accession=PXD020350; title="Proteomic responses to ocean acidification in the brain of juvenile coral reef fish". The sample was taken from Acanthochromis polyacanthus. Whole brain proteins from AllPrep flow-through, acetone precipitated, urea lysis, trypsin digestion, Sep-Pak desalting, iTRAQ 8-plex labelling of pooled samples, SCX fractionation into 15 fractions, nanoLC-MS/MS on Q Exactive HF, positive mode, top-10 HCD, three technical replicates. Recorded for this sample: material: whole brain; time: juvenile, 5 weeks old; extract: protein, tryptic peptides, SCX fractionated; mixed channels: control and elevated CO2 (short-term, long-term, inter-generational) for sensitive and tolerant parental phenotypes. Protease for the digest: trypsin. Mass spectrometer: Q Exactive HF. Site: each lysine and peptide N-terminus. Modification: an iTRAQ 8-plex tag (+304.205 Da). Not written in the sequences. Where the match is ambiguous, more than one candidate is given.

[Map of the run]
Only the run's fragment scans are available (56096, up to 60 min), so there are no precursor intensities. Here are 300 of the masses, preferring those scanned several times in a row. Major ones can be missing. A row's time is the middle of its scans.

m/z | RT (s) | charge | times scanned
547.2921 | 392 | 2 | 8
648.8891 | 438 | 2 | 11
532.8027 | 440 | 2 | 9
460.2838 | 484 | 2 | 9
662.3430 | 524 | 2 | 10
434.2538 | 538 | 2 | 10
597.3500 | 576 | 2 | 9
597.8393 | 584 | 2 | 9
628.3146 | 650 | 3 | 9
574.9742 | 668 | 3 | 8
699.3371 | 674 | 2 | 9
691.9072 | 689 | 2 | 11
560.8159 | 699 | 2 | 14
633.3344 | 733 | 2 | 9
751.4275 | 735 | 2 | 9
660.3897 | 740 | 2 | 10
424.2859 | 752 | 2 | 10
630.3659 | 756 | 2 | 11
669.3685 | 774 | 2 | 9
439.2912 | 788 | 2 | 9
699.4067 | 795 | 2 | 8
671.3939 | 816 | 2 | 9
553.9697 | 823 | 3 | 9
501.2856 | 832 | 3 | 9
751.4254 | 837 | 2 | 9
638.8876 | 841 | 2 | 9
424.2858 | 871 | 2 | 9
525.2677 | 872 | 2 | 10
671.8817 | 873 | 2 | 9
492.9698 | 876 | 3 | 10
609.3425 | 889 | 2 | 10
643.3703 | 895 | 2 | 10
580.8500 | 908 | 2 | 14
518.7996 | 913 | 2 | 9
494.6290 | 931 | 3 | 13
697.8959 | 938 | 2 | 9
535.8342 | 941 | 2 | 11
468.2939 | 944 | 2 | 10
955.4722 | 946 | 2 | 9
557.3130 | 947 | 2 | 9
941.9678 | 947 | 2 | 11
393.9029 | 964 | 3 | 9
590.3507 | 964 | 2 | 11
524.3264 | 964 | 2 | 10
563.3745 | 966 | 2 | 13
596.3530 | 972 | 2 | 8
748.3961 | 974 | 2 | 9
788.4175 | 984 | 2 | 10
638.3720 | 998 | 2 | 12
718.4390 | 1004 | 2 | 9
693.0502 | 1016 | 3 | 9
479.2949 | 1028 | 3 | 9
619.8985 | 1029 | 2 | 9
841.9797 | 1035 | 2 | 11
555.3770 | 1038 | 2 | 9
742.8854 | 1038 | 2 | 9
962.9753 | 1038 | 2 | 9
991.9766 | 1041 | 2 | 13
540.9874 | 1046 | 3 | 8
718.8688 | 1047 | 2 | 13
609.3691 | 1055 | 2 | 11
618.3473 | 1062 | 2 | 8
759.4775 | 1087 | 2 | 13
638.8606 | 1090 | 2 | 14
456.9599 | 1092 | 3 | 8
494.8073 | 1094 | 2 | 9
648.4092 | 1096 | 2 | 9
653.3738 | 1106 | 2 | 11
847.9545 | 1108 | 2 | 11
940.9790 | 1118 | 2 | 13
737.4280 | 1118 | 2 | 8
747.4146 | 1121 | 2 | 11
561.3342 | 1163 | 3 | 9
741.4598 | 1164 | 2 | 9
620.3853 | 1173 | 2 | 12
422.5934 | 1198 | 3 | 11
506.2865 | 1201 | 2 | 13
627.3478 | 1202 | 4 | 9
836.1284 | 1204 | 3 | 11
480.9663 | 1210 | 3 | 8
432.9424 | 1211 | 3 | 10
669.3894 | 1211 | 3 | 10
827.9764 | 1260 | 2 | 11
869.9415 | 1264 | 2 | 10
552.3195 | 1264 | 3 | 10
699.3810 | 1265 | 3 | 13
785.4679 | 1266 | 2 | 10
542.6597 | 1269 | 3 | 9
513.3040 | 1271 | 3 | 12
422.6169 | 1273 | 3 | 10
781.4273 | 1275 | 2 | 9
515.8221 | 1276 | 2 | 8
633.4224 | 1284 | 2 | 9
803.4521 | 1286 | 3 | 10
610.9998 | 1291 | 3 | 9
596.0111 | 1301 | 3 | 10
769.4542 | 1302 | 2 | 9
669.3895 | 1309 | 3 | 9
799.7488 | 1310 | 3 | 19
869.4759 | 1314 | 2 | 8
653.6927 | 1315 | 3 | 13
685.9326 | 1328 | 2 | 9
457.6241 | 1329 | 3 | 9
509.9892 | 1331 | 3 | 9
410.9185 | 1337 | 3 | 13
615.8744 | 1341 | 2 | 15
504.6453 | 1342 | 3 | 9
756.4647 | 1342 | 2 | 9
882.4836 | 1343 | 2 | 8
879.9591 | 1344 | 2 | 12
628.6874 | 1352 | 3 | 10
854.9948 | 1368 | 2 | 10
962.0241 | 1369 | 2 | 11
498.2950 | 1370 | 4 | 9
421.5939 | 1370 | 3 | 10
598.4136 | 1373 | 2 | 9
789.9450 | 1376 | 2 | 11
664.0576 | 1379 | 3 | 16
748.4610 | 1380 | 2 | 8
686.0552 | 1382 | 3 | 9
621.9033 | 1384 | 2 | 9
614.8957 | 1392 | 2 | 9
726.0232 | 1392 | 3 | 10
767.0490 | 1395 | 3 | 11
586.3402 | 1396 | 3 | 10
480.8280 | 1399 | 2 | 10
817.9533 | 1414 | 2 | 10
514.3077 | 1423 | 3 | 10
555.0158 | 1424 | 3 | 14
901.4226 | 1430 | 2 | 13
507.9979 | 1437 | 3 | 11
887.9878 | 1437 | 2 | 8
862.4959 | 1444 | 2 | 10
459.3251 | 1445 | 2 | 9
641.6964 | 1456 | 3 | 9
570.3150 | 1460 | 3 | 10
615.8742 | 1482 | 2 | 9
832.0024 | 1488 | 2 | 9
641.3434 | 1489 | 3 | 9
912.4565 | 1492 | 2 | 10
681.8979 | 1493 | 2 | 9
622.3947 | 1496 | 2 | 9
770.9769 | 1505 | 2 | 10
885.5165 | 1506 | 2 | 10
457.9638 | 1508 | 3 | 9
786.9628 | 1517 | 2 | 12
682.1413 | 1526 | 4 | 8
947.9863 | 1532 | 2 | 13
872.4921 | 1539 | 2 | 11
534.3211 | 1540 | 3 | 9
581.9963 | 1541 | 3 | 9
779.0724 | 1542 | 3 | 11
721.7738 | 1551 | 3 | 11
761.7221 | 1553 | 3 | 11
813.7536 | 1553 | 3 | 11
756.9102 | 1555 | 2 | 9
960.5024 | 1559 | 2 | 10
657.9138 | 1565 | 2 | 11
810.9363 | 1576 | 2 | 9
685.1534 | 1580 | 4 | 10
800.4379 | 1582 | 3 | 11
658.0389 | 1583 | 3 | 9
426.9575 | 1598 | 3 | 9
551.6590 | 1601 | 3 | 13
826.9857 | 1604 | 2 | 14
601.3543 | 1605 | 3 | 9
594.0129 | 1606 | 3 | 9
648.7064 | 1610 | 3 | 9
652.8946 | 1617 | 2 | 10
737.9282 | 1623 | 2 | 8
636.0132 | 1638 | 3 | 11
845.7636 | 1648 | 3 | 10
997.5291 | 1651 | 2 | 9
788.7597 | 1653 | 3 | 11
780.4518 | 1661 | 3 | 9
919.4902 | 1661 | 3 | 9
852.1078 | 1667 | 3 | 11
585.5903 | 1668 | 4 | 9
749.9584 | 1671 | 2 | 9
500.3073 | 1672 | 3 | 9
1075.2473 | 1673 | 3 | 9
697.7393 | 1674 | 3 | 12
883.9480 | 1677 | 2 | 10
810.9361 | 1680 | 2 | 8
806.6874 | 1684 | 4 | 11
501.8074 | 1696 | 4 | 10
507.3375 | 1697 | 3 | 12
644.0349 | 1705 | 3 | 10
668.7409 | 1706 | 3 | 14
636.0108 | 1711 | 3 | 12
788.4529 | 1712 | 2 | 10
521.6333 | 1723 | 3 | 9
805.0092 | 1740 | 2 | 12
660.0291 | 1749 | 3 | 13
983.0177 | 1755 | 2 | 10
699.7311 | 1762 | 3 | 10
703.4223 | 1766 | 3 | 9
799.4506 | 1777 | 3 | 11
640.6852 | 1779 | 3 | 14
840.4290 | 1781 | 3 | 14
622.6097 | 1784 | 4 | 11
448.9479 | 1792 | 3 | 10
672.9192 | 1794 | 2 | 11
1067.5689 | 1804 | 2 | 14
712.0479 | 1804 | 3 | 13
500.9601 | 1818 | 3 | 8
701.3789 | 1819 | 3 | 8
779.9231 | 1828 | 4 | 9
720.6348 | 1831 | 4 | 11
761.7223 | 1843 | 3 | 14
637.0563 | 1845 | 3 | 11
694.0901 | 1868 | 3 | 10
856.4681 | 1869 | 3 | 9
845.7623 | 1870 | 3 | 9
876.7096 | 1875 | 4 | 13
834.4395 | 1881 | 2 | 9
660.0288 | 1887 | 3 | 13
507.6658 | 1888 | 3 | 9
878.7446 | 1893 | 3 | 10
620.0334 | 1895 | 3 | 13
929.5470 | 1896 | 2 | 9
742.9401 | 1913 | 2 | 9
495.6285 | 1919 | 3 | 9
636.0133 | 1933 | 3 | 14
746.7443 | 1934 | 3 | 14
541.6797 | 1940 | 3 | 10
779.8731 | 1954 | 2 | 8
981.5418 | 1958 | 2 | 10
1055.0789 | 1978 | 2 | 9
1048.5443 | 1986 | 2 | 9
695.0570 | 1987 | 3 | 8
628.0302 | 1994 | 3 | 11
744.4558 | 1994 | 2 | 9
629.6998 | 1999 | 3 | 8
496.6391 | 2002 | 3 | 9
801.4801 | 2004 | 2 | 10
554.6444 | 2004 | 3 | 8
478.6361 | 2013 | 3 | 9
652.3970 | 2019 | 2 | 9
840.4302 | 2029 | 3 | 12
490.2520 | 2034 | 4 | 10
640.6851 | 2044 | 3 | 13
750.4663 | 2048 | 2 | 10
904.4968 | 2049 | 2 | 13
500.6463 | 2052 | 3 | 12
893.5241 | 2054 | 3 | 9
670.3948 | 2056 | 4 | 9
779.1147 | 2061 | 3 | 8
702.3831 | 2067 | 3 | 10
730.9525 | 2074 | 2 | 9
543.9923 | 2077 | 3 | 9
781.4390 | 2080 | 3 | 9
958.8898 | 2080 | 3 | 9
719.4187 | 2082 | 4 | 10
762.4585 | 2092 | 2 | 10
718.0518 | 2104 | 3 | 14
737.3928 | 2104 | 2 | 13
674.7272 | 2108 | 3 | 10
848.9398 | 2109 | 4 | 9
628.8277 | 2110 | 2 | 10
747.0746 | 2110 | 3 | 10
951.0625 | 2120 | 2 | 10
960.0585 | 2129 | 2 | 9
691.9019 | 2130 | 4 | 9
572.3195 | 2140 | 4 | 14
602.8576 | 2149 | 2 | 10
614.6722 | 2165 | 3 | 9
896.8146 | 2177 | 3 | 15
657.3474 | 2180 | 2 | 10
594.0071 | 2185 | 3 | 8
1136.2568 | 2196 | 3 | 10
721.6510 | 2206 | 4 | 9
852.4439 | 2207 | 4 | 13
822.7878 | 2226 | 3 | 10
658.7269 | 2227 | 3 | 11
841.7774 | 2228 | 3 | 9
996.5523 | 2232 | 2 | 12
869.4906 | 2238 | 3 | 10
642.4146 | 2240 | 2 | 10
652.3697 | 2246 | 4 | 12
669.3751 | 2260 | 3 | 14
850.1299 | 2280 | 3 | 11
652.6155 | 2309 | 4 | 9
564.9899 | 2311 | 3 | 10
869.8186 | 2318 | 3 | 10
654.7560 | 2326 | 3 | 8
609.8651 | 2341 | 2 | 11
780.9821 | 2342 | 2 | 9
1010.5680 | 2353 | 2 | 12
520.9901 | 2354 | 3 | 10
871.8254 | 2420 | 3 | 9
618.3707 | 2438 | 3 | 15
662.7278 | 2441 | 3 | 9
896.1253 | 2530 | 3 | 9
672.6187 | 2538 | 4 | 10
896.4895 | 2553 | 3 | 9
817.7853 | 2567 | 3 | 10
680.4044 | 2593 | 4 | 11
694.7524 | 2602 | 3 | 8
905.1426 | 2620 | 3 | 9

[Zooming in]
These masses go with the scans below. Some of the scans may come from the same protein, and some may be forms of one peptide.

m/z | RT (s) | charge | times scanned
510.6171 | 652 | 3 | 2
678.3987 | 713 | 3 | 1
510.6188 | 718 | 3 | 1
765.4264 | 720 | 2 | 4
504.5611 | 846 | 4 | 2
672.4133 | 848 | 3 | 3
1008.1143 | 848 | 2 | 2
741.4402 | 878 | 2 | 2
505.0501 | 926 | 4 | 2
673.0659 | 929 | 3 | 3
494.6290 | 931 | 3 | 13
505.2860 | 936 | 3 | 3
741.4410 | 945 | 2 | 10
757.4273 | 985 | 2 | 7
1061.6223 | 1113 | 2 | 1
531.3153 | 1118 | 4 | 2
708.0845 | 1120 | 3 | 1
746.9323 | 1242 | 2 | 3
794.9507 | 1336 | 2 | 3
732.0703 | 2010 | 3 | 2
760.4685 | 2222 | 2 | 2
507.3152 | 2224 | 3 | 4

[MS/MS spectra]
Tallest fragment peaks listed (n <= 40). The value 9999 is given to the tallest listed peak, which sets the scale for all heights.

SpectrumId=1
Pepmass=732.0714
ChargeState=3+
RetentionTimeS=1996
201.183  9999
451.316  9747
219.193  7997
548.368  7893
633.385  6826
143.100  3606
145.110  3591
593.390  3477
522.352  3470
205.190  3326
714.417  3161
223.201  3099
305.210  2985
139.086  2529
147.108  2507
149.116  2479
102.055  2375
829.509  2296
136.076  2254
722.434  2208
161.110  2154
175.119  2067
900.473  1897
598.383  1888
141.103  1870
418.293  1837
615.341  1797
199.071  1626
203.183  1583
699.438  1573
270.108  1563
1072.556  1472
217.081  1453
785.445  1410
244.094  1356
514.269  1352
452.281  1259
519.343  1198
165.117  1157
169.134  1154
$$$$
Shortlist: {"FYVADTASEALEAAK": 0.90}
Protein: Succinate-CoA ligase GDP-forming subunit beta (A0A3Q1GC08)
What each peak is: 451.316 -> y1, 593.390 -> y3, 522.352 -> y2, 305.210 -> whole tag, 102.055 -> imm(E), 136.076 -> imm(Y), 722.434 -> y4, 900.473 -> b5, 615.341 -> b2, 1072.556 -> b7, 785.445 -> b4, 452.281 -> b1

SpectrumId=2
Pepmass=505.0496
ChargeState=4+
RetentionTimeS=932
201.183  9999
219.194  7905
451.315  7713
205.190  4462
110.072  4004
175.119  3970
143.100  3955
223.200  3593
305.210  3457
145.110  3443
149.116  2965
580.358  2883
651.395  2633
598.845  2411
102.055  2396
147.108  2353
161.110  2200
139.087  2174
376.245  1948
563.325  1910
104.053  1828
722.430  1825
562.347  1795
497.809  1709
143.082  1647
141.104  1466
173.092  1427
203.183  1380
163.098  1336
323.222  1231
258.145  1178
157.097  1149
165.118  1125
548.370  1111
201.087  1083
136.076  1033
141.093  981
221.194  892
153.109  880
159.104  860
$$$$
Shortlist: {"AKEGMAVAAEK": 0.99}
Protein: Beta-synuclein (A0A3Q1EPJ9)
What each peak is: 451.315 -> y1, 305.210 -> whole tag, 580.358 -> y2, 651.395 -> y3, 598.845 -> b6^2+, 102.055 -> imm(E), 376.245 -> b1, 563.325 -> b5^2+, 104.053 -> imm(M), 722.430 -> y4, 562.347 -> y2-H2O, 497.809 -> b4^2+

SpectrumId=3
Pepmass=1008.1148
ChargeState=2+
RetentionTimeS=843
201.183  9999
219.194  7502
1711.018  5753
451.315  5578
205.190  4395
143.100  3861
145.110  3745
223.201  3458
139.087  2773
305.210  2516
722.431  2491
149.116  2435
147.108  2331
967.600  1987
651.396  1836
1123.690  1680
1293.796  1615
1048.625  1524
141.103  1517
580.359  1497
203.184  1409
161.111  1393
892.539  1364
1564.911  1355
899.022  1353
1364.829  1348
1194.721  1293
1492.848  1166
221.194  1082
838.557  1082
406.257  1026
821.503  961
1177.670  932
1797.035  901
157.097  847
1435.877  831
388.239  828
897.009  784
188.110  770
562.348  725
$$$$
Shortlist: {"TKEGVAVAAEK": 0.99}
Protein: Beta-synuclein (A0A3Q1EPJ9)
What each peak is: 451.315 -> y1, 305.210 -> whole tag, 722.431 -> y4, 967.600 -> b3, 651.396 -> y3, 1123.690 -> b5, 1293.796 -> b7, 1048.625 -> y8, 580.359 -> y2, 892.539 -> y6, 1564.911 -> b10, 1364.829 -> b8, 1194.721 -> b6, 838.557 -> b2, 406.257 -> b1, 821.503 -> y5, 1177.670 -> y9, 1435.877 -> b9, 562.348 -> b5^2+

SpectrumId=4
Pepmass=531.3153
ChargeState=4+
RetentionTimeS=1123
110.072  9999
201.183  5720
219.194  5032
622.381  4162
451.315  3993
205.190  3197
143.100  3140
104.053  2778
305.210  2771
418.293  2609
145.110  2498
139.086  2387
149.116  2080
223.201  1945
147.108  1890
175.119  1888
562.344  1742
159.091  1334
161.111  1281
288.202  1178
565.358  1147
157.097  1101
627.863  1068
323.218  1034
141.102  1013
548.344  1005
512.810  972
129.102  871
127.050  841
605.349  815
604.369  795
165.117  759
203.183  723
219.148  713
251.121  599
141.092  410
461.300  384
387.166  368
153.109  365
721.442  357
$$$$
Shortlist: {"TKEGVMFVGNK": 0.99}
Protein: Beta-synuclein (A0A3Q1EPJ9)
What each peak is: 622.381 -> y3, 451.315 -> y1, 104.053 -> imm(M), 305.210 -> whole tag, 562.344 -> b5^2+, 565.358 -> y2, 627.863 -> b6^2+, 512.810 -> b4^2+, 605.349 -> y3-NH3, 604.369 -> y3-H2O, 721.442 -> y4

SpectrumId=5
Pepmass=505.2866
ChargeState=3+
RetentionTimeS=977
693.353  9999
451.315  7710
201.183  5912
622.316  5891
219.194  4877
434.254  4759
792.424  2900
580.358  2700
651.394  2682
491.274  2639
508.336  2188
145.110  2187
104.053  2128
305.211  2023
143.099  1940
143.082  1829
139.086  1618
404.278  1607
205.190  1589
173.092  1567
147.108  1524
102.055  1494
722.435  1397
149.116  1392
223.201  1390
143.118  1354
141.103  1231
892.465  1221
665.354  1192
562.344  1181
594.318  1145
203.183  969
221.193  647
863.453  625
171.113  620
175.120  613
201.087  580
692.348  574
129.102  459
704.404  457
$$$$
Relative to scan 2, the neutral mass is about 503.33 Da lighter. Recurring here: scan 2's y1, y2, y3 and y4.
Shortlist: {"EGMAVAAEK": 0.99}
Protein: Beta-synuclein (A0A3Q1EPJ9)
What each peak is: 693.353 -> b4, 451.315 -> y1, 622.316 -> b3, 434.254 -> b1, 792.424 -> b5, 580.358 -> y2, 651.394 -> y3, 491.274 -> b2, 104.053 -> imm(M), 305.211 -> whole tag, 143.082 -> internal-AA, 173.092 -> internal-AE-CO, 102.055 -> imm(E), 722.435 -> y4, 143.118 -> internal-AV-CO, 665.354 -> a4, 562.344 -> y2-H2O, 594.318 -> a3, 863.453 -> b6, 171.113 -> internal-AV, 201.087 -> internal-AE

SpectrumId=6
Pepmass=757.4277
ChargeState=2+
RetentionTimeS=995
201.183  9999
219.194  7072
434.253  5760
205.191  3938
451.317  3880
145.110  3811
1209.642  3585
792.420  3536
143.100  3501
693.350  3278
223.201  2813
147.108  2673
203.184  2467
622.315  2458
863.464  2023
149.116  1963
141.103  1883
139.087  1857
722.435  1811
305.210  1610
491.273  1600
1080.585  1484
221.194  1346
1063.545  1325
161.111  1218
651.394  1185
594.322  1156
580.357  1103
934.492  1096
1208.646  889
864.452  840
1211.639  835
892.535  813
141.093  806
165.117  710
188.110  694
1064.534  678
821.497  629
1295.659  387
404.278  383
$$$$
The same neutral mass as scan 5, at another charge and at about the same time. Shared peaks include that scan's b3, b4, b5, b6, y1, y2, y3 and y4.
Shortlist: {"EGMAVAAEK": 0.99}
Protein: Beta-synuclein (A0A3Q1EPJ9)
What each peak is: 434.253 -> b1, 451.317 -> y1, 792.420 -> b5, 693.350 -> b4, 622.315 -> b3, 863.464 -> b6, 722.435 -> y4, 305.210 -> whole tag, 491.273 -> b2, 1080.585 -> y8, 1063.545 -> b8, 651.394 -> y3, 594.322 -> a3, 580.357 -> y2, 934.492 -> b7, 892.535 -> y6, 821.497 -> y5

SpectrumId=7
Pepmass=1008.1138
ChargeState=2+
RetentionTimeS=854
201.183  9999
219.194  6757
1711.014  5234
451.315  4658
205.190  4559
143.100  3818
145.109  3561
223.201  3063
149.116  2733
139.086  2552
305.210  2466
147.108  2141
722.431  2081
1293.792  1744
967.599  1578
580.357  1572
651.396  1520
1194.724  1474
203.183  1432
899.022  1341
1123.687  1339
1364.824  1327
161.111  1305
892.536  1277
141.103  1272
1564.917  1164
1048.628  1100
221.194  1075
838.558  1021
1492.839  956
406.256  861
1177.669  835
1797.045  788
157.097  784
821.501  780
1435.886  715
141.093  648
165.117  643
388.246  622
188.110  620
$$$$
Same precursor as scan 3 and at about the same time. The peaks in common include that scan's y1, y2, y3, y4, y5, y6, y8 and y9.
Shortlist: {"TKEGVAVAAEK": 0.99}
Protein: Beta-synuclein (A0A3Q1EPJ9)
What each peak is: 451.315 -> y1, 305.210 -> whole tag, 722.431 -> y4, 1293.792 -> b7, 967.599 -> b3, 580.357 -> y2, 651.396 -> y3, 1194.724 -> b6, 1123.687 -> b5, 1364.824 -> b8, 892.536 -> y6, 1564.917 -> b10, 1048.628 -> y8, 838.558 -> b2, 406.256 -> b1, 1177.669 -> y9, 821.501 -> y5

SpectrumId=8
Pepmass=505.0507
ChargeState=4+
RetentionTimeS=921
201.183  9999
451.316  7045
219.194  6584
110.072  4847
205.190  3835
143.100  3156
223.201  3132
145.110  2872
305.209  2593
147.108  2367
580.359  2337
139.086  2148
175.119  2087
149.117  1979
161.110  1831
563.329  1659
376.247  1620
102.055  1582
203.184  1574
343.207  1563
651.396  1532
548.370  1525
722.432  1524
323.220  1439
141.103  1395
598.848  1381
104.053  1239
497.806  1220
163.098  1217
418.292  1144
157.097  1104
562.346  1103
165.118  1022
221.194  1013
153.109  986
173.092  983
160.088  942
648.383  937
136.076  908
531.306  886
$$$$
Same precursor as scan 2 and at about the same time. Recurring here: that scan's b1, b4^2+, b5^2+, b6^2+, y1, y2, y3 and y4.
Shortlist: {"AKEGMAVAAEK": 0.99}
Protein: Beta-synuclein (A0A3Q1EPJ9)
What each peak is: 451.316 -> y1, 305.209 -> whole tag, 580.359 -> y2, 563.329 -> b5^2+, 376.247 -> b1, 102.055 -> imm(E), 651.396 -> y3, 722.432 -> y4, 598.848 -> b6^2+, 104.053 -> imm(M), 497.806 -> b4^2+, 562.346 -> y2-H2O, 648.383 -> b7^2+

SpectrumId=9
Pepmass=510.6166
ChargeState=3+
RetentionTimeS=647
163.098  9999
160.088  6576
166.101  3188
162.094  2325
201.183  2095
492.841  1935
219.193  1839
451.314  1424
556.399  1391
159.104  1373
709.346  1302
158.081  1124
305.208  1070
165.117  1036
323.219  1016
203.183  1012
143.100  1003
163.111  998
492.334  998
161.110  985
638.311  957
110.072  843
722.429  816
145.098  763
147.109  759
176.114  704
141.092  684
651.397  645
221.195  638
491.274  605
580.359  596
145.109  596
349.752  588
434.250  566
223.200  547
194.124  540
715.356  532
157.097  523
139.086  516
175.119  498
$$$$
Against scan 6, the neutral mass is about 15.99 Da heavier. Recurring here: scan 6's b1, b2, y1, y2, y3 and y4. Moved by the same mass: scan 6's b3 to 638.311, b4 to 709.346.
Shortlist: {"EGM(+15.99)AVAAEK": 0.90}
Protein: Beta-synuclein (A0A3Q1EPJ9)
What each peak is: 451.314 -> y1, 709.346 -> b4, 305.208 -> whole tag, 638.311 -> b3, 722.429 -> y4, 651.397 -> y3, 491.274 -> b2, 580.359 -> y2, 434.250 -> b1

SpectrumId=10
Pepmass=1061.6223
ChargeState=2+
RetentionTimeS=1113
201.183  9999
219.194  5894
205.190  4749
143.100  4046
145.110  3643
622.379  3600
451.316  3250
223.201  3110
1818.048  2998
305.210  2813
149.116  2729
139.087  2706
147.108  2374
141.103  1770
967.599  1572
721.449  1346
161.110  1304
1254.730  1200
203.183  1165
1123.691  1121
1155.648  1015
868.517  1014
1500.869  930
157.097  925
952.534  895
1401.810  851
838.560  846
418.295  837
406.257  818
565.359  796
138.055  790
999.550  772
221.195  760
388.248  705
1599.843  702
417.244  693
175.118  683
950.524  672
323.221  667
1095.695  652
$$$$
Same neutral mass as scan 4, at another charge and at about the same time. The peaks in common include that scan's y1, y2, y3 and y4.
Shortlist: {"TKEGVMFVGNK": 0.99}
Protein: Beta-synuclein (A0A3Q1EPJ9)
What each peak is: 622.379 -> y3, 451.316 -> y1, 305.210 -> whole tag, 967.599 -> b3, 721.449 -> y4, 1254.730 -> b6, 1123.691 -> b5, 1155.648 -> y8, 868.517 -> y5, 1500.869 -> b8, 1401.810 -> b7, 838.560 -> b2, 406.257 -> b1, 565.359 -> y2, 999.550 -> y6, 1095.695 -> a5

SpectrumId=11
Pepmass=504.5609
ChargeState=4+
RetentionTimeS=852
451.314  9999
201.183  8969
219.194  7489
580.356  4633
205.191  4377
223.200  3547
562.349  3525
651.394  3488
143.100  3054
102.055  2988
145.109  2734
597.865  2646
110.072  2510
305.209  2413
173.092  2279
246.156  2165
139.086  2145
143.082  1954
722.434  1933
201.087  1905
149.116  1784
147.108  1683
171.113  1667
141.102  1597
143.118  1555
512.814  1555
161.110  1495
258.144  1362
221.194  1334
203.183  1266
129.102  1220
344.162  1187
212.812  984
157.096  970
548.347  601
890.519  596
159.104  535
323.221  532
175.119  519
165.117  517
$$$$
The same neutral mass as scan 3, in a different charge state and at about the same time. Shared peaks include scan 3's b5^2+, y1, y2, y3 and y4.
Shortlist: {"TKEGVAVAAEK": 0.99}
Protein: Beta-synuclein (A0A3Q1EPJ9)
What each peak is: 451.314 -> y1, 580.356 -> y2, 562.349 -> b5^2+, 651.394 -> y3, 102.055 -> imm(E), 597.865 -> b6^2+, 305.209 -> whole tag, 722.434 -> y4, 512.814 -> b4^2+

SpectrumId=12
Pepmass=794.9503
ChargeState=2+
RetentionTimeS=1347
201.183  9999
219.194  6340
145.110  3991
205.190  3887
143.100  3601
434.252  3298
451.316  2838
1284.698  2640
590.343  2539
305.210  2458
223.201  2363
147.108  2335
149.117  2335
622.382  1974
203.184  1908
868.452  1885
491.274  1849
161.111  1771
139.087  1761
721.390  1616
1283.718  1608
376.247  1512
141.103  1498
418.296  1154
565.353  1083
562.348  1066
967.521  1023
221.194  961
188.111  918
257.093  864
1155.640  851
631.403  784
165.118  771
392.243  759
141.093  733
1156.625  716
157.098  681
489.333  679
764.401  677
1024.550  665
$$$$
Against scan 10, this peptide measures about 533.34 Da lighter. Recurring here: scan 10's y1, y2, y3 and y8. Moved by the same mass: scan 10's b3 to 434.252 (b1 here), b5 to 590.343 (b3 here), b6 to 721.390 (b4 here), b7 to 868.452 (b5 here), b8 to 967.521 (b6 here).
Shortlist: {"EGVMFVGNK": 0.99}
Protein: Beta-synuclein (A0A3Q1EPJ9)
What each peak is: 434.252 -> b1, 451.316 -> y1, 590.343 -> b3, 305.210 -> whole tag, 622.382 -> y3, 868.452 -> b5, 491.274 -> b2, 721.390 -> b4, 565.353 -> y2, 562.348 -> a3, 967.521 -> b6, 1155.640 -> y8, 1024.550 -> b7

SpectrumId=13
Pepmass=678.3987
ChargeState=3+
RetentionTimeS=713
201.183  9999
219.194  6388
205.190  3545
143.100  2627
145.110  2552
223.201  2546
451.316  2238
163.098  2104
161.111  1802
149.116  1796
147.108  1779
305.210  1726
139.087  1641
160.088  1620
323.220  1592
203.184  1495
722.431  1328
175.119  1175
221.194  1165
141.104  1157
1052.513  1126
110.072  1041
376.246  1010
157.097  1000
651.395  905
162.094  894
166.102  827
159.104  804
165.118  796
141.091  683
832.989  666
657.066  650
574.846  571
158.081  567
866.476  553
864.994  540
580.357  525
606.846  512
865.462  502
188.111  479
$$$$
Relative to scan 8, this peptide measures about 16.00 Da heavier. Recurring here: scan 8's b1, y1, y2, y3 and y4. Shifted by that mass, divided by the ion's charge: scan 8's b6^2+ to 606.846.
Shortlist: {"AKEGM(+15.99)AVAAEK": 0.90}
Protein: Beta-synuclein (A0A3Q1EPJ9)
What each peak is: 451.316 -> y1, 305.210 -> whole tag, 722.431 -> y4, 376.246 -> b1, 651.395 -> y3, 657.066 -> precursor-CH4SO^3+, 580.357 -> y2, 606.846 -> b6^2+

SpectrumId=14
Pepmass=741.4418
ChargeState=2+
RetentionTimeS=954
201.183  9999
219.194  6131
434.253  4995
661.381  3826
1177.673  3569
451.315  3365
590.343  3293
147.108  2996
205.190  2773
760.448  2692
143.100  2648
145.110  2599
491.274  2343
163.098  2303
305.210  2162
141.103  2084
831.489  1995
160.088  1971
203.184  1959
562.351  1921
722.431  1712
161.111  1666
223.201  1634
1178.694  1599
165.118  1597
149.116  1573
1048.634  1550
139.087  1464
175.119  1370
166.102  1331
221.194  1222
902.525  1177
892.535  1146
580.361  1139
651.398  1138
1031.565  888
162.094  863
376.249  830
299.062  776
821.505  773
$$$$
Compared with scan 7, this peptide measures about 533.34 Da lighter. The peaks in common include scan 7's y1, y2, y3, y4, y5, y6 and y8. Moved by the same mass: scan 7's b3 to 434.253 (b1 here), b5 to 590.343 (b3 here), b6 to 661.381 (b4 here), b7 to 760.448 (b5 here), b8 to 831.489 (b6 here).
Shortlist: {"EGVAVAAEK": 0.99}
Protein: Beta-synuclein (A0A3Q1EPJ9)
What each peak is: 434.253 -> b1, 661.381 -> b4, 451.315 -> y1, 590.343 -> b3, 760.448 -> b5, 491.274 -> b2, 305.210 -> whole tag, 831.489 -> b6, 562.351 -> a3, 722.431 -> y4, 1048.634 -> y8, 902.525 -> b7, 892.535 -> y6, 580.361 -> y2, 651.398 -> y3, 1031.565 -> b8, 821.505 -> y5

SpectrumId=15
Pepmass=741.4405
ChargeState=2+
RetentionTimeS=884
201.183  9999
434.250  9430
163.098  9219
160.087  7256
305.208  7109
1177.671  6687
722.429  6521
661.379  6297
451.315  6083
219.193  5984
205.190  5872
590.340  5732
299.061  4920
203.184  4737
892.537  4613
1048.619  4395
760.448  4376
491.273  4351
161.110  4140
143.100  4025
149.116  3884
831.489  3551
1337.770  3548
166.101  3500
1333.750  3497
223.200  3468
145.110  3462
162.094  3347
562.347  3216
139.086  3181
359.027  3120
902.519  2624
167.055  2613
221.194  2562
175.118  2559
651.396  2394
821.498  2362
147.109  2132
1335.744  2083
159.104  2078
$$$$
Same precursor as scan 14. Shared peaks include scan 14's b6, b7, y1, y3, y4, y5, y6 and y8.
Shortlist: {"EGVAVAAEK": 0.99}
Protein: Beta-synuclein (A0A3Q1EPJ9)
What each peak is: 434.250 -> b1, 305.208 -> whole tag, 722.429 -> y4, 661.379 -> b4, 451.315 -> y1, 590.340 -> b3, 892.537 -> y6, 1048.619 -> y8, 760.448 -> b5, 491.273 -> b2, 831.489 -> b6, 562.347 -> a3, 902.519 -> b7, 651.396 -> y3, 821.498 -> y5

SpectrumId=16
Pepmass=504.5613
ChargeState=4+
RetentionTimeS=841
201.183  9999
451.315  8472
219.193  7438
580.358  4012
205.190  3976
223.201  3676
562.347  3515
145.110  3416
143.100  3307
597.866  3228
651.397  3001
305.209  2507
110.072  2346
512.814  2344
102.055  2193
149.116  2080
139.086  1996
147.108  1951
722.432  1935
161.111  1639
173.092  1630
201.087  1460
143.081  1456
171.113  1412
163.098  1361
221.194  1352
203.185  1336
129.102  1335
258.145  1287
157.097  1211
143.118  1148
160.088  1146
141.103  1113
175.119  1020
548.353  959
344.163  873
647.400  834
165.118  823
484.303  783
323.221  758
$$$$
The same neutral mass as scan 3, at another charge and at about the same time. Recurring here: that scan's b5^2+, y1, y2, y3 and y4.
Shortlist: {"TKEGVAVAAEK": 0.99}
Protein: Beta-synuclein (A0A3Q1EPJ9)
What each peak is: 451.315 -> y1, 580.358 -> y2, 562.347 -> b5^2+, 597.866 -> b6^2+, 651.397 -> y3, 305.209 -> whole tag, 512.814 -> b4^2+, 102.055 -> imm(E), 722.432 -> y4, 647.400 -> b7^2+, 484.303 -> b3^2+

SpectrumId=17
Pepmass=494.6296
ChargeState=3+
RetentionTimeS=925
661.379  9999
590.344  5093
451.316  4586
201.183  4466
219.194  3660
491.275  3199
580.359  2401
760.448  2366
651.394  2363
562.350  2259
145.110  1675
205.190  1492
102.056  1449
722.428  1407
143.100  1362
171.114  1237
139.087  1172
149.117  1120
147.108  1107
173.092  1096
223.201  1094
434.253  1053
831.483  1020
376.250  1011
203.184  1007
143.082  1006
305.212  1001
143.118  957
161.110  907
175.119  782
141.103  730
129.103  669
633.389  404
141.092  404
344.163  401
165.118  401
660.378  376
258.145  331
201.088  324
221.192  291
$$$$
Same neutral mass as scan 15, in a different charge state. Shared peaks include that scan's b2, b3, b4, b5, b6, y1, y3 and y4.
Shortlist: {"EGVAVAAEK": 0.99}
Protein: Beta-synuclein (A0A3Q1EPJ9)
What each peak is: 661.379 -> b4, 590.344 -> b3, 451.316 -> y1, 491.275 -> b2, 580.359 -> y2, 760.448 -> b5, 651.394 -> y3, 562.350 -> a3, 102.056 -> imm(E), 722.428 -> y4, 171.114 -> internal-VA, 173.092 -> internal-AE-CO, 434.253 -> b1, 831.483 -> b6, 143.082 -> internal-AA, 305.212 -> whole tag, 143.118 -> internal-VA-CO, 633.389 -> y3-H2O, 201.088 -> internal-AE

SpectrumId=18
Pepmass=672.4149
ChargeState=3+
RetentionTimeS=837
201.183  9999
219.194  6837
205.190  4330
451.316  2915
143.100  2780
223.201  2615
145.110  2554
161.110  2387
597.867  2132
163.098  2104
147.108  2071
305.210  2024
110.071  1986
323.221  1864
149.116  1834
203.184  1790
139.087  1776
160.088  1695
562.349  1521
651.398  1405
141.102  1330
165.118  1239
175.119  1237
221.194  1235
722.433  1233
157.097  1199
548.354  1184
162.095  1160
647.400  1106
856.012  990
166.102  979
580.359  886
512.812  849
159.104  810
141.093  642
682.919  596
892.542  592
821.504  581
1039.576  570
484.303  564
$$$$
Same neutral mass as scan 16, at another charge and at about the same time. Shared peaks include that scan's b4^2+, b5^2+, b6^2+, b7^2+, y1, y2, y3 and y4.
Shortlist: {"TKEGVAVAAEK": 0.99}
Protein: Beta-synuclein (A0A3Q1EPJ9)
What each peak is: 451.316 -> y1, 597.867 -> b6^2+, 305.210 -> whole tag, 562.349 -> b5^2+, 651.398 -> y3, 722.433 -> y4, 647.400 -> b7^2+, 580.359 -> y2, 512.812 -> b4^2+, 682.919 -> b8^2+, 892.542 -> y6, 821.504 -> y5, 484.303 -> b3^2+

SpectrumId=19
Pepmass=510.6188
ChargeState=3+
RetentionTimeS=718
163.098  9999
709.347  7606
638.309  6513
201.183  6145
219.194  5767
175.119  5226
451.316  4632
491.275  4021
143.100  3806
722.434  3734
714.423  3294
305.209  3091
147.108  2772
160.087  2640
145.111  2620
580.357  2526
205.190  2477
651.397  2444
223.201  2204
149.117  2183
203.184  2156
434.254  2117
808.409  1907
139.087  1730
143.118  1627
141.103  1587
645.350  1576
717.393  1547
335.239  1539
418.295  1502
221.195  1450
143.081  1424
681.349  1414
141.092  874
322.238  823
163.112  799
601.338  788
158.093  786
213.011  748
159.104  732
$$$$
The same precursor as scan 9. Shared peaks include that scan's b1, b2, b3, b4, y1, y2, y3 and y4.
Shortlist: {"EGM(+15.99)AVAAEK": 0.99}
Protein: Beta-synuclein (A0A3Q1EPJ9)
What each peak is: 709.347 -> b4, 638.309 -> b3, 451.316 -> y1, 491.275 -> b2, 722.434 -> y4, 580.357 -> y2, 651.397 -> y3, 434.254 -> b1, 808.409 -> b5, 645.350 -> b4-CH4SO, 681.349 -> a4

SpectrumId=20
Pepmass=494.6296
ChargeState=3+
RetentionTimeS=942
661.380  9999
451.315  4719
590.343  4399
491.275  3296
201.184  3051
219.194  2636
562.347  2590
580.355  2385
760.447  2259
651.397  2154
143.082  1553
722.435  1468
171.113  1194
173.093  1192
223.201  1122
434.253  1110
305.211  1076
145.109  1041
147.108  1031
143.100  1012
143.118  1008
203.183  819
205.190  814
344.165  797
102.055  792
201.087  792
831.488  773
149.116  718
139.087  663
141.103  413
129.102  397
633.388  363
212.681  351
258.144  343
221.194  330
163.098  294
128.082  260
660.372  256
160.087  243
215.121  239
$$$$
The same precursor as scan 17 and at about the same time. Recurring here: scan 17's b3, b4, b5, b6, y1, y2, y3 and y4.
Shortlist: {"EGVAVAAEK": 0.99}
Protein: Beta-synuclein (A0A3Q1EPJ9)
What each peak is: 661.380 -> b4, 451.315 -> y1, 590.343 -> b3, 491.275 -> b2, 562.347 -> a3, 580.355 -> y2, 760.447 -> b5, 651.397 -> y3, 143.082 -> internal-AA, 722.435 -> y4, 171.113 -> internal-VA, 173.093 -> internal-AE-CO, 434.253 -> b1, 305.211 -> whole tag, 143.118 -> internal-VA-CO, 102.055 -> imm(E), 201.087 -> internal-AE, 831.488 -> b6, 633.388 -> y3-H2O

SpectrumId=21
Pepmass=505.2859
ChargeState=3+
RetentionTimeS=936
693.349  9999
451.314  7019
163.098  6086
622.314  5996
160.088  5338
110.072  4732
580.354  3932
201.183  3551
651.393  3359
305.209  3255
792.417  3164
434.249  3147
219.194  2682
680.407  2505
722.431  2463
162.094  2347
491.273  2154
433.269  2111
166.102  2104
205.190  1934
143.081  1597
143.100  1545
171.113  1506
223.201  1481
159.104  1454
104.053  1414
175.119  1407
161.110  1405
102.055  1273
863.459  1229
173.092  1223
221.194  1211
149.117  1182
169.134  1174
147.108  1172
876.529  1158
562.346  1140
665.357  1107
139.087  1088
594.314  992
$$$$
The same precursor as scan 5. Shared peaks include scan 5's b3, b4, b5, b6, y1, y2, y3 and y4.
Shortlist: {"EGMAVAAEK": 0.99}
Protein: Beta-synuclein (A0A3Q1EPJ9)
What each peak is: 693.349 -> b4, 451.314 -> y1, 622.314 -> b3, 580.354 -> y2, 651.393 -> y3, 305.209 -> whole tag, 792.417 -> b5, 434.249 -> b1, 722.431 -> y4, 491.273 -> b2, 143.081 -> internal-AA, 171.113 -> internal-AV, 104.053 -> imm(M), 102.055 -> imm(E), 863.459 -> b6, 562.346 -> y2-H2O, 665.357 -> a4, 594.314 -> a3

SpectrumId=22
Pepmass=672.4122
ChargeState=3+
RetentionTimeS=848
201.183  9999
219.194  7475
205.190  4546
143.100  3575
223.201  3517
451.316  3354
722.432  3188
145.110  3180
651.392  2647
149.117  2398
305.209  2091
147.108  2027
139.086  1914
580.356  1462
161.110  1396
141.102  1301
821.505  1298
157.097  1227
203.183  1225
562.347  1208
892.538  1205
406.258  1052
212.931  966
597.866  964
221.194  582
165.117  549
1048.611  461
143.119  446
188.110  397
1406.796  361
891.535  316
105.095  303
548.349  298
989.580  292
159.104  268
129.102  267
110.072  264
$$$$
The same neutral mass as scan 3, at another charge and at about the same time. Recurring here: that scan's b5^2+, y1, y2, y3, y4, y5, y6 and y8.
Shortlist: {"TKEGVAVAAEK": 0.99}
Protein: Beta-synuclein (A0A3Q1EPJ9)
What each peak is: 451.316 -> y1, 722.432 -> y4, 651.392 -> y3, 305.209 -> whole tag, 580.356 -> y2, 821.505 -> y5, 562.347 -> b5^2+, 892.538 -> y6, 406.258 -> b1, 597.866 -> b6^2+, 1048.611 -> y8

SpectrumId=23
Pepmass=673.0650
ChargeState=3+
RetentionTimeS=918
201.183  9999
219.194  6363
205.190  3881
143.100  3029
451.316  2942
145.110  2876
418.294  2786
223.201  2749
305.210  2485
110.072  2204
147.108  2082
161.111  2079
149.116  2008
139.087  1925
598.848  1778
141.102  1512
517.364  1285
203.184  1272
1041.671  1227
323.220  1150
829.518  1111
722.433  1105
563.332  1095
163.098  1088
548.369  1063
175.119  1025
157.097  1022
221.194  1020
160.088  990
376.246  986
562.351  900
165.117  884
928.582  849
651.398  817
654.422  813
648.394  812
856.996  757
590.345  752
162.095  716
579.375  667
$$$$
The same neutral mass as scan 8, in a different charge state and at about the same time. The peaks in common include scan 8's b1, b5^2+, b6^2+, y1, y3 and y4.
Shortlist: {"AKEGMAVAAEK": 0.99}
Protein: Beta-synuclein (A0A3Q1EPJ9)
What each peak is: 451.316 -> y1, 305.210 -> whole tag, 598.848 -> b6^2+, 722.433 -> y4, 563.332 -> b5^2+, 376.246 -> b1, 562.351 -> y2-H2O, 651.398 -> y3

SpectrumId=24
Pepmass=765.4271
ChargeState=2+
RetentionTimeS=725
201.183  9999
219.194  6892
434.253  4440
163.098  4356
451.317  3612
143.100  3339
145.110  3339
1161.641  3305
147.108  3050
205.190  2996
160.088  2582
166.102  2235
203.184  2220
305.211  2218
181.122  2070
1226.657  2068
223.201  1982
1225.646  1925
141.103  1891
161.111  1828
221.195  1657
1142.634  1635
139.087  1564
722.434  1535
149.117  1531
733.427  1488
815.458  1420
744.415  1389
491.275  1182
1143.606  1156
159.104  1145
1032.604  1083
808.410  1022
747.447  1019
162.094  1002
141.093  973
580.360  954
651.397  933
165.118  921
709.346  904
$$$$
The same neutral mass as scan 19, at another charge and at about the same time. Recurring here: scan 19's b1, b2, b4, b5, y1, y2, y3 and y4.
Shortlist: {"EGM(+15.99)AVAAEK": 0.99}
Protein: Beta-synuclein (A0A3Q1EPJ9)
What each peak is: 434.253 -> b1, 451.317 -> y1, 305.211 -> whole tag, 722.434 -> y4, 733.427 -> precursor-CH4SO^2+, 815.458 -> b6-CH4SO, 744.415 -> b5-CH4SO, 491.275 -> b2, 808.410 -> b5, 580.360 -> y2, 651.397 -> y3, 709.346 -> b4

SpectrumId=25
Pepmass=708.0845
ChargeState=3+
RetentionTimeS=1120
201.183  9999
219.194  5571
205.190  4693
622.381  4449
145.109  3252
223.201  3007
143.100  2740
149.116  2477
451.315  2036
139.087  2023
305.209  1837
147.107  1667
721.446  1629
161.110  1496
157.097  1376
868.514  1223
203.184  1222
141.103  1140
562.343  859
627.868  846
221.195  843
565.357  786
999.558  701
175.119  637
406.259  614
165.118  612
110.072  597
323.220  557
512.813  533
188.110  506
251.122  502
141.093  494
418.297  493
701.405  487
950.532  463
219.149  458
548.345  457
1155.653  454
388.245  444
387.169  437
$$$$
The same neutral mass as scan 4, in a different charge state and at about the same time. Shared peaks include that scan's b4^2+, b5^2+, b6^2+, y1, y2, y3 and y4.
Shortlist: {"TKEGVMFVGNK": 0.99}
Protein: Beta-synuclein (A0A3Q1EPJ9)
What each peak is: 622.381 -> y3, 451.315 -> y1, 305.209 -> whole tag, 721.446 -> y4, 868.514 -> y5, 562.343 -> b5^2+, 627.868 -> b6^2+, 565.357 -> y2, 999.558 -> y6, 406.259 -> b1, 512.813 -> b4^2+, 701.405 -> b7^2+, 1155.653 -> y8

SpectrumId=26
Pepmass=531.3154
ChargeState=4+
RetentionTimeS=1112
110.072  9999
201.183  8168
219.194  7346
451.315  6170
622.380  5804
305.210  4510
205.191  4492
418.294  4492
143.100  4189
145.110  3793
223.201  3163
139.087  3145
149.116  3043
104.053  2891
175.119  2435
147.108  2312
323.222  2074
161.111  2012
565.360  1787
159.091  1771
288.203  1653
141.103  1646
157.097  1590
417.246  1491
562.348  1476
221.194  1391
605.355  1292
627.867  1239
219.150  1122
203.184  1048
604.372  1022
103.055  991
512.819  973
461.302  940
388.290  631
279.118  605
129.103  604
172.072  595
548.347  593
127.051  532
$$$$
Same precursor as scan 4 and at about the same time. Recurring here: that scan's b4^2+, b5^2+, b6^2+, y1, y2 and y3.
Shortlist: {"TKEGVMFVGNK": 0.99}
Protein: Beta-synuclein (A0A3Q1EPJ9)
What each peak is: 451.315 -> y1, 622.380 -> y3, 305.210 -> whole tag, 104.053 -> imm(M), 565.360 -> y2, 562.348 -> b5^2+, 605.355 -> y3-NH3, 627.867 -> b6^2+, 604.372 -> y3-H2O, 512.819 -> b4^2+

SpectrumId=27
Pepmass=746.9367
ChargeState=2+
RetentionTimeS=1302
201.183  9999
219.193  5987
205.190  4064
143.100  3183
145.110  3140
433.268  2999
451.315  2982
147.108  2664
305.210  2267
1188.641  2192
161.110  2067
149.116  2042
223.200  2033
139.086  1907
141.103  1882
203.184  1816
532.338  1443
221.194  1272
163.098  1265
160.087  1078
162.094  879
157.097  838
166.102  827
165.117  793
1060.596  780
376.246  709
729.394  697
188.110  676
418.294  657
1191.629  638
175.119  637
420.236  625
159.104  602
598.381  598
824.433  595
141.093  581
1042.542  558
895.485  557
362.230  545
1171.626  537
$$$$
Shortlist: {"QVYEAFK": 0.99}
Protein: Succinate-CoA ligase GDP-forming subunit beta (A0A3Q1GC08)
What each peak is: 433.268 -> b1, 451.315 -> y1, 305.210 -> whole tag, 532.338 -> b2, 1060.596 -> y6, 598.381 -> y2, 824.433 -> b4, 1042.542 -> b6, 895.485 -> b5

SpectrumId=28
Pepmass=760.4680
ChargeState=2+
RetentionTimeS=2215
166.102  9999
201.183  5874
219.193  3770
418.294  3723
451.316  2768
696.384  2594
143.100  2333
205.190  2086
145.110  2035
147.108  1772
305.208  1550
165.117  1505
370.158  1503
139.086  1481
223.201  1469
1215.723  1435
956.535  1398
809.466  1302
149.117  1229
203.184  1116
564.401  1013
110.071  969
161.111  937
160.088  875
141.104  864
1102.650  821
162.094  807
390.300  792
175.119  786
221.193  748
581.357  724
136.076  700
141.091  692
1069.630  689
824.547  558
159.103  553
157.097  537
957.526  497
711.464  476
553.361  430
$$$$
Shortlist: {"LYDLFLK": 0.99}
Protein: Succinate-CoA ligase GDP-forming subunit beta (A0A3Q1GC08)
What each peak is: 418.294 -> b1, 451.316 -> y1, 696.384 -> b3, 305.208 -> whole tag, 956.535 -> b5, 809.466 -> b4, 564.401 -> y2, 1102.650 -> y6, 390.300 -> a1, 581.357 -> b2, 136.076 -> imm(Y), 1069.630 -> b6, 824.547 -> y4, 711.464 -> y3, 553.361 -> a2

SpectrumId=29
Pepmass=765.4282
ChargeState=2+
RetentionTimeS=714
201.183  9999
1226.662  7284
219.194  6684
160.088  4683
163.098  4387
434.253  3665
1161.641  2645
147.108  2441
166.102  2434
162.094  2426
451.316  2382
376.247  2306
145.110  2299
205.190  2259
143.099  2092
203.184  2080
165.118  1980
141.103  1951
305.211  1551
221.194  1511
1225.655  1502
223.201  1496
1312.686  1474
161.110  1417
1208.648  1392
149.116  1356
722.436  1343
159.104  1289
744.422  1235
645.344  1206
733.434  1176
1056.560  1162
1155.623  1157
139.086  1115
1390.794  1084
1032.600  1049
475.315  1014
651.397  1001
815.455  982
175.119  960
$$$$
Same precursor as scan 24 and at about the same time. Recurring here: scan 24's b1, y1, y3 and y4.
Shortlist: {"EGM(+15.99)AVAAEK": 0.90}
Protein: Beta-synuclein (A0A3Q1EPJ9)
What each peak is: 434.253 -> b1, 451.316 -> y1, 305.211 -> whole tag, 722.436 -> y4, 744.422 -> b5-CH4SO, 1032.600 -> y8-CH4SO, 651.397 -> y3, 815.455 -> b6-CH4SO

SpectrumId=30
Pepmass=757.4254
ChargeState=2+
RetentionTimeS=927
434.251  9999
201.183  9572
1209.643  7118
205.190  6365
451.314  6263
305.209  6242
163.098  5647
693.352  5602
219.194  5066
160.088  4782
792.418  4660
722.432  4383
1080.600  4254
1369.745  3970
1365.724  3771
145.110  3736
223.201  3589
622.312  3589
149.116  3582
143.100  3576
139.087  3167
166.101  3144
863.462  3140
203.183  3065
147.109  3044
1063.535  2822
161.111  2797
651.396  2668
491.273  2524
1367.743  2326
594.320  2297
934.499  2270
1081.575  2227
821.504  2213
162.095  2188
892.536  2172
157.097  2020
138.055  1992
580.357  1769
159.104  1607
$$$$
Same neutral mass as scan 21, in a different charge state and at about the same time. The peaks in common include that scan's b3, b4, b5, b6, y1, y2, y3 and y4.
Shortlist: {"EGMAVAAEK": 0.99}
Protein: Beta-synuclein (A0A3Q1EPJ9)
What each peak is: 434.251 -> b1, 451.314 -> y1, 305.209 -> whole tag, 693.352 -> b4, 792.418 -> b5, 722.432 -> y4, 1080.600 -> y8, 622.312 -> b3, 863.462 -> b6, 1063.535 -> b8, 651.396 -> y3, 491.273 -> b2, 594.320 -> a3, 934.499 -> b7, 821.504 -> y5, 892.536 -> y6, 580.357 -> y2

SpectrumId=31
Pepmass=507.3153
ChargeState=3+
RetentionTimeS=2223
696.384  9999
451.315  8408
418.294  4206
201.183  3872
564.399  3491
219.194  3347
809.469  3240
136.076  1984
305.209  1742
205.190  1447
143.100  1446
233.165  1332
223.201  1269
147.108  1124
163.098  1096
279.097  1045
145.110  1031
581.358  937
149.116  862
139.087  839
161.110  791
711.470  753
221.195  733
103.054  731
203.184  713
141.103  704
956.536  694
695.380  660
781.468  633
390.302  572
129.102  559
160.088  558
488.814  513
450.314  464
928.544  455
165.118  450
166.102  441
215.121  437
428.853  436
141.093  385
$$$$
Same neutral mass as scan 28, at another charge and at about the same time. The peaks in common include that scan's b1, b2, b3, b4, b5, y1, y2 and y3.
Shortlist: {"LYDLFLK": 0.99}
Protein: Succinate-CoA ligase GDP-forming subunit beta (A0A3Q1GC08)
What each peak is: 696.384 -> b3, 451.315 -> y1, 418.294 -> b1, 564.399 -> y2, 809.469 -> b4, 136.076 -> imm(Y), 305.209 -> whole tag, 279.097 -> internal-YD, 581.358 -> b2, 711.470 -> y3, 956.536 -> b5, 781.468 -> a4, 390.302 -> a1, 928.544 -> a5

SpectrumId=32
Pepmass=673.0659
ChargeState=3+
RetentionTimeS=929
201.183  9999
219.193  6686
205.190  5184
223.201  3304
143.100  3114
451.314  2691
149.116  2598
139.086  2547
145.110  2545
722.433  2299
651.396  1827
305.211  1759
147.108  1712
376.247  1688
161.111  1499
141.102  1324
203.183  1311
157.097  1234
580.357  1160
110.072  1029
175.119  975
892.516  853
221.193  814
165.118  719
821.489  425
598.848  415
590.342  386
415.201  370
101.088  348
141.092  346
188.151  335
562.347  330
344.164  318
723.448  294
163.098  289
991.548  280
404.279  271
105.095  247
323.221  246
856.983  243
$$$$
Same neutral mass as scan 8, at another charge and at about the same time. Recurring here: scan 8's b1, b6^2+, y1, y2, y3 and y4.
Shortlist: {"AKEGMAVAAEK": 0.99}
Protein: Beta-synuclein (A0A3Q1EPJ9)
What each peak is: 451.314 -> y1, 722.433 -> y4, 651.396 -> y3, 305.211 -> whole tag, 376.247 -> b1, 580.357 -> y2, 821.489 -> y5, 598.848 -> b6^2+, 590.342 -> b6-NH3^2+, 562.347 -> y2-H2O

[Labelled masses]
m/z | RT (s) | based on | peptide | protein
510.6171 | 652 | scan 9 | EGM(+15.99)AVAAEK | Beta-synuclein (A0A3Q1EPJ9)
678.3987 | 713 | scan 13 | AKEGM(+15.99)AVAAEK | Beta-synuclein (A0A3Q1EPJ9)
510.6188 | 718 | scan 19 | EGM(+15.99)AVAAEK | Beta-synuclein (A0A3Q1EPJ9)
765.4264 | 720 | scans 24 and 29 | EGM(+15.99)AVAAEK | Beta-synuclein (A0A3Q1EPJ9)
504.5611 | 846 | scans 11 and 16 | TKEGVAVAAEK | Beta-synuclein (A0A3Q1EPJ9)
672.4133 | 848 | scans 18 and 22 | TKEGVAVAAEK | Beta-synuclein (A0A3Q1EPJ9)
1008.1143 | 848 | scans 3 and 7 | TKEGVAVAAEK | Beta-synuclein (A0A3Q1EPJ9)
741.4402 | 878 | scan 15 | EGVAVAAEK | Beta-synuclein (A0A3Q1EPJ9)
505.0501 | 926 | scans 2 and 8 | AKEGMAVAAEK | Beta-synuclein (A0A3Q1EPJ9)
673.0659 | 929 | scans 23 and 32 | AKEGMAVAAEK | Beta-synuclein (A0A3Q1EPJ9)
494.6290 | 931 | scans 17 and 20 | EGVAVAAEK | Beta-synuclein (A0A3Q1EPJ9)
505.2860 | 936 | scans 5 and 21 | EGMAVAAEK | Beta-synuclein (A0A3Q1EPJ9)
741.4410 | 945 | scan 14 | EGVAVAAEK | Beta-synuclein (A0A3Q1EPJ9)
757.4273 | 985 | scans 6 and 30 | EGMAVAAEK | Beta-synuclein (A0A3Q1EPJ9)
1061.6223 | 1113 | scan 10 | TKEGVMFVGNK | Beta-synuclein (A0A3Q1EPJ9)
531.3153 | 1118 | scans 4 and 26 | TKEGVMFVGNK | Beta-synuclein (A0A3Q1EPJ9)
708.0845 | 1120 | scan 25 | TKEGVMFVGNK | Beta-synuclein (A0A3Q1EPJ9)
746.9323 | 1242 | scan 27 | QVYEAFK | Succinate-CoA ligase GDP-forming subunit beta (A0A3Q1GC08)
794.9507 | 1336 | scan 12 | EGVMFVGNK | Beta-synuclein (A0A3Q1EPJ9)
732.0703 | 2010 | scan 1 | FYVADTASEALEAAK | Succinate-CoA ligase GDP-forming subunit beta (A0A3Q1GC08)
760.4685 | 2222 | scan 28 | LYDLFLK | Succinate-CoA ligase GDP-forming subunit beta (A0A3Q1GC08)
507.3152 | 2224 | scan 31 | LYDLFLK | Succinate-CoA ligase GDP-forming subunit beta (A0A3Q1GC08)

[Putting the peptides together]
- Scans 1, 27, 28 and 31: 3 peptides of Succinate-CoA ligase GDP-forming subunit beta (A0A3Q1GC08). These scans cover residues 46-60, 215-221 and 328-334 of its 360 residues.
- Scans 2, 3, 4, 5, 6, 7, 8, 9, 10, 11, 12, 13, 14, 15, 16, 17, 18, 19, 20, 21, 22, 23, 24, 25, 26, 29, 30 and 32: 6 peptides of Beta-synuclein (A0A3Q1EPJ9). These scans cover residues 53-85 of its 159 residues.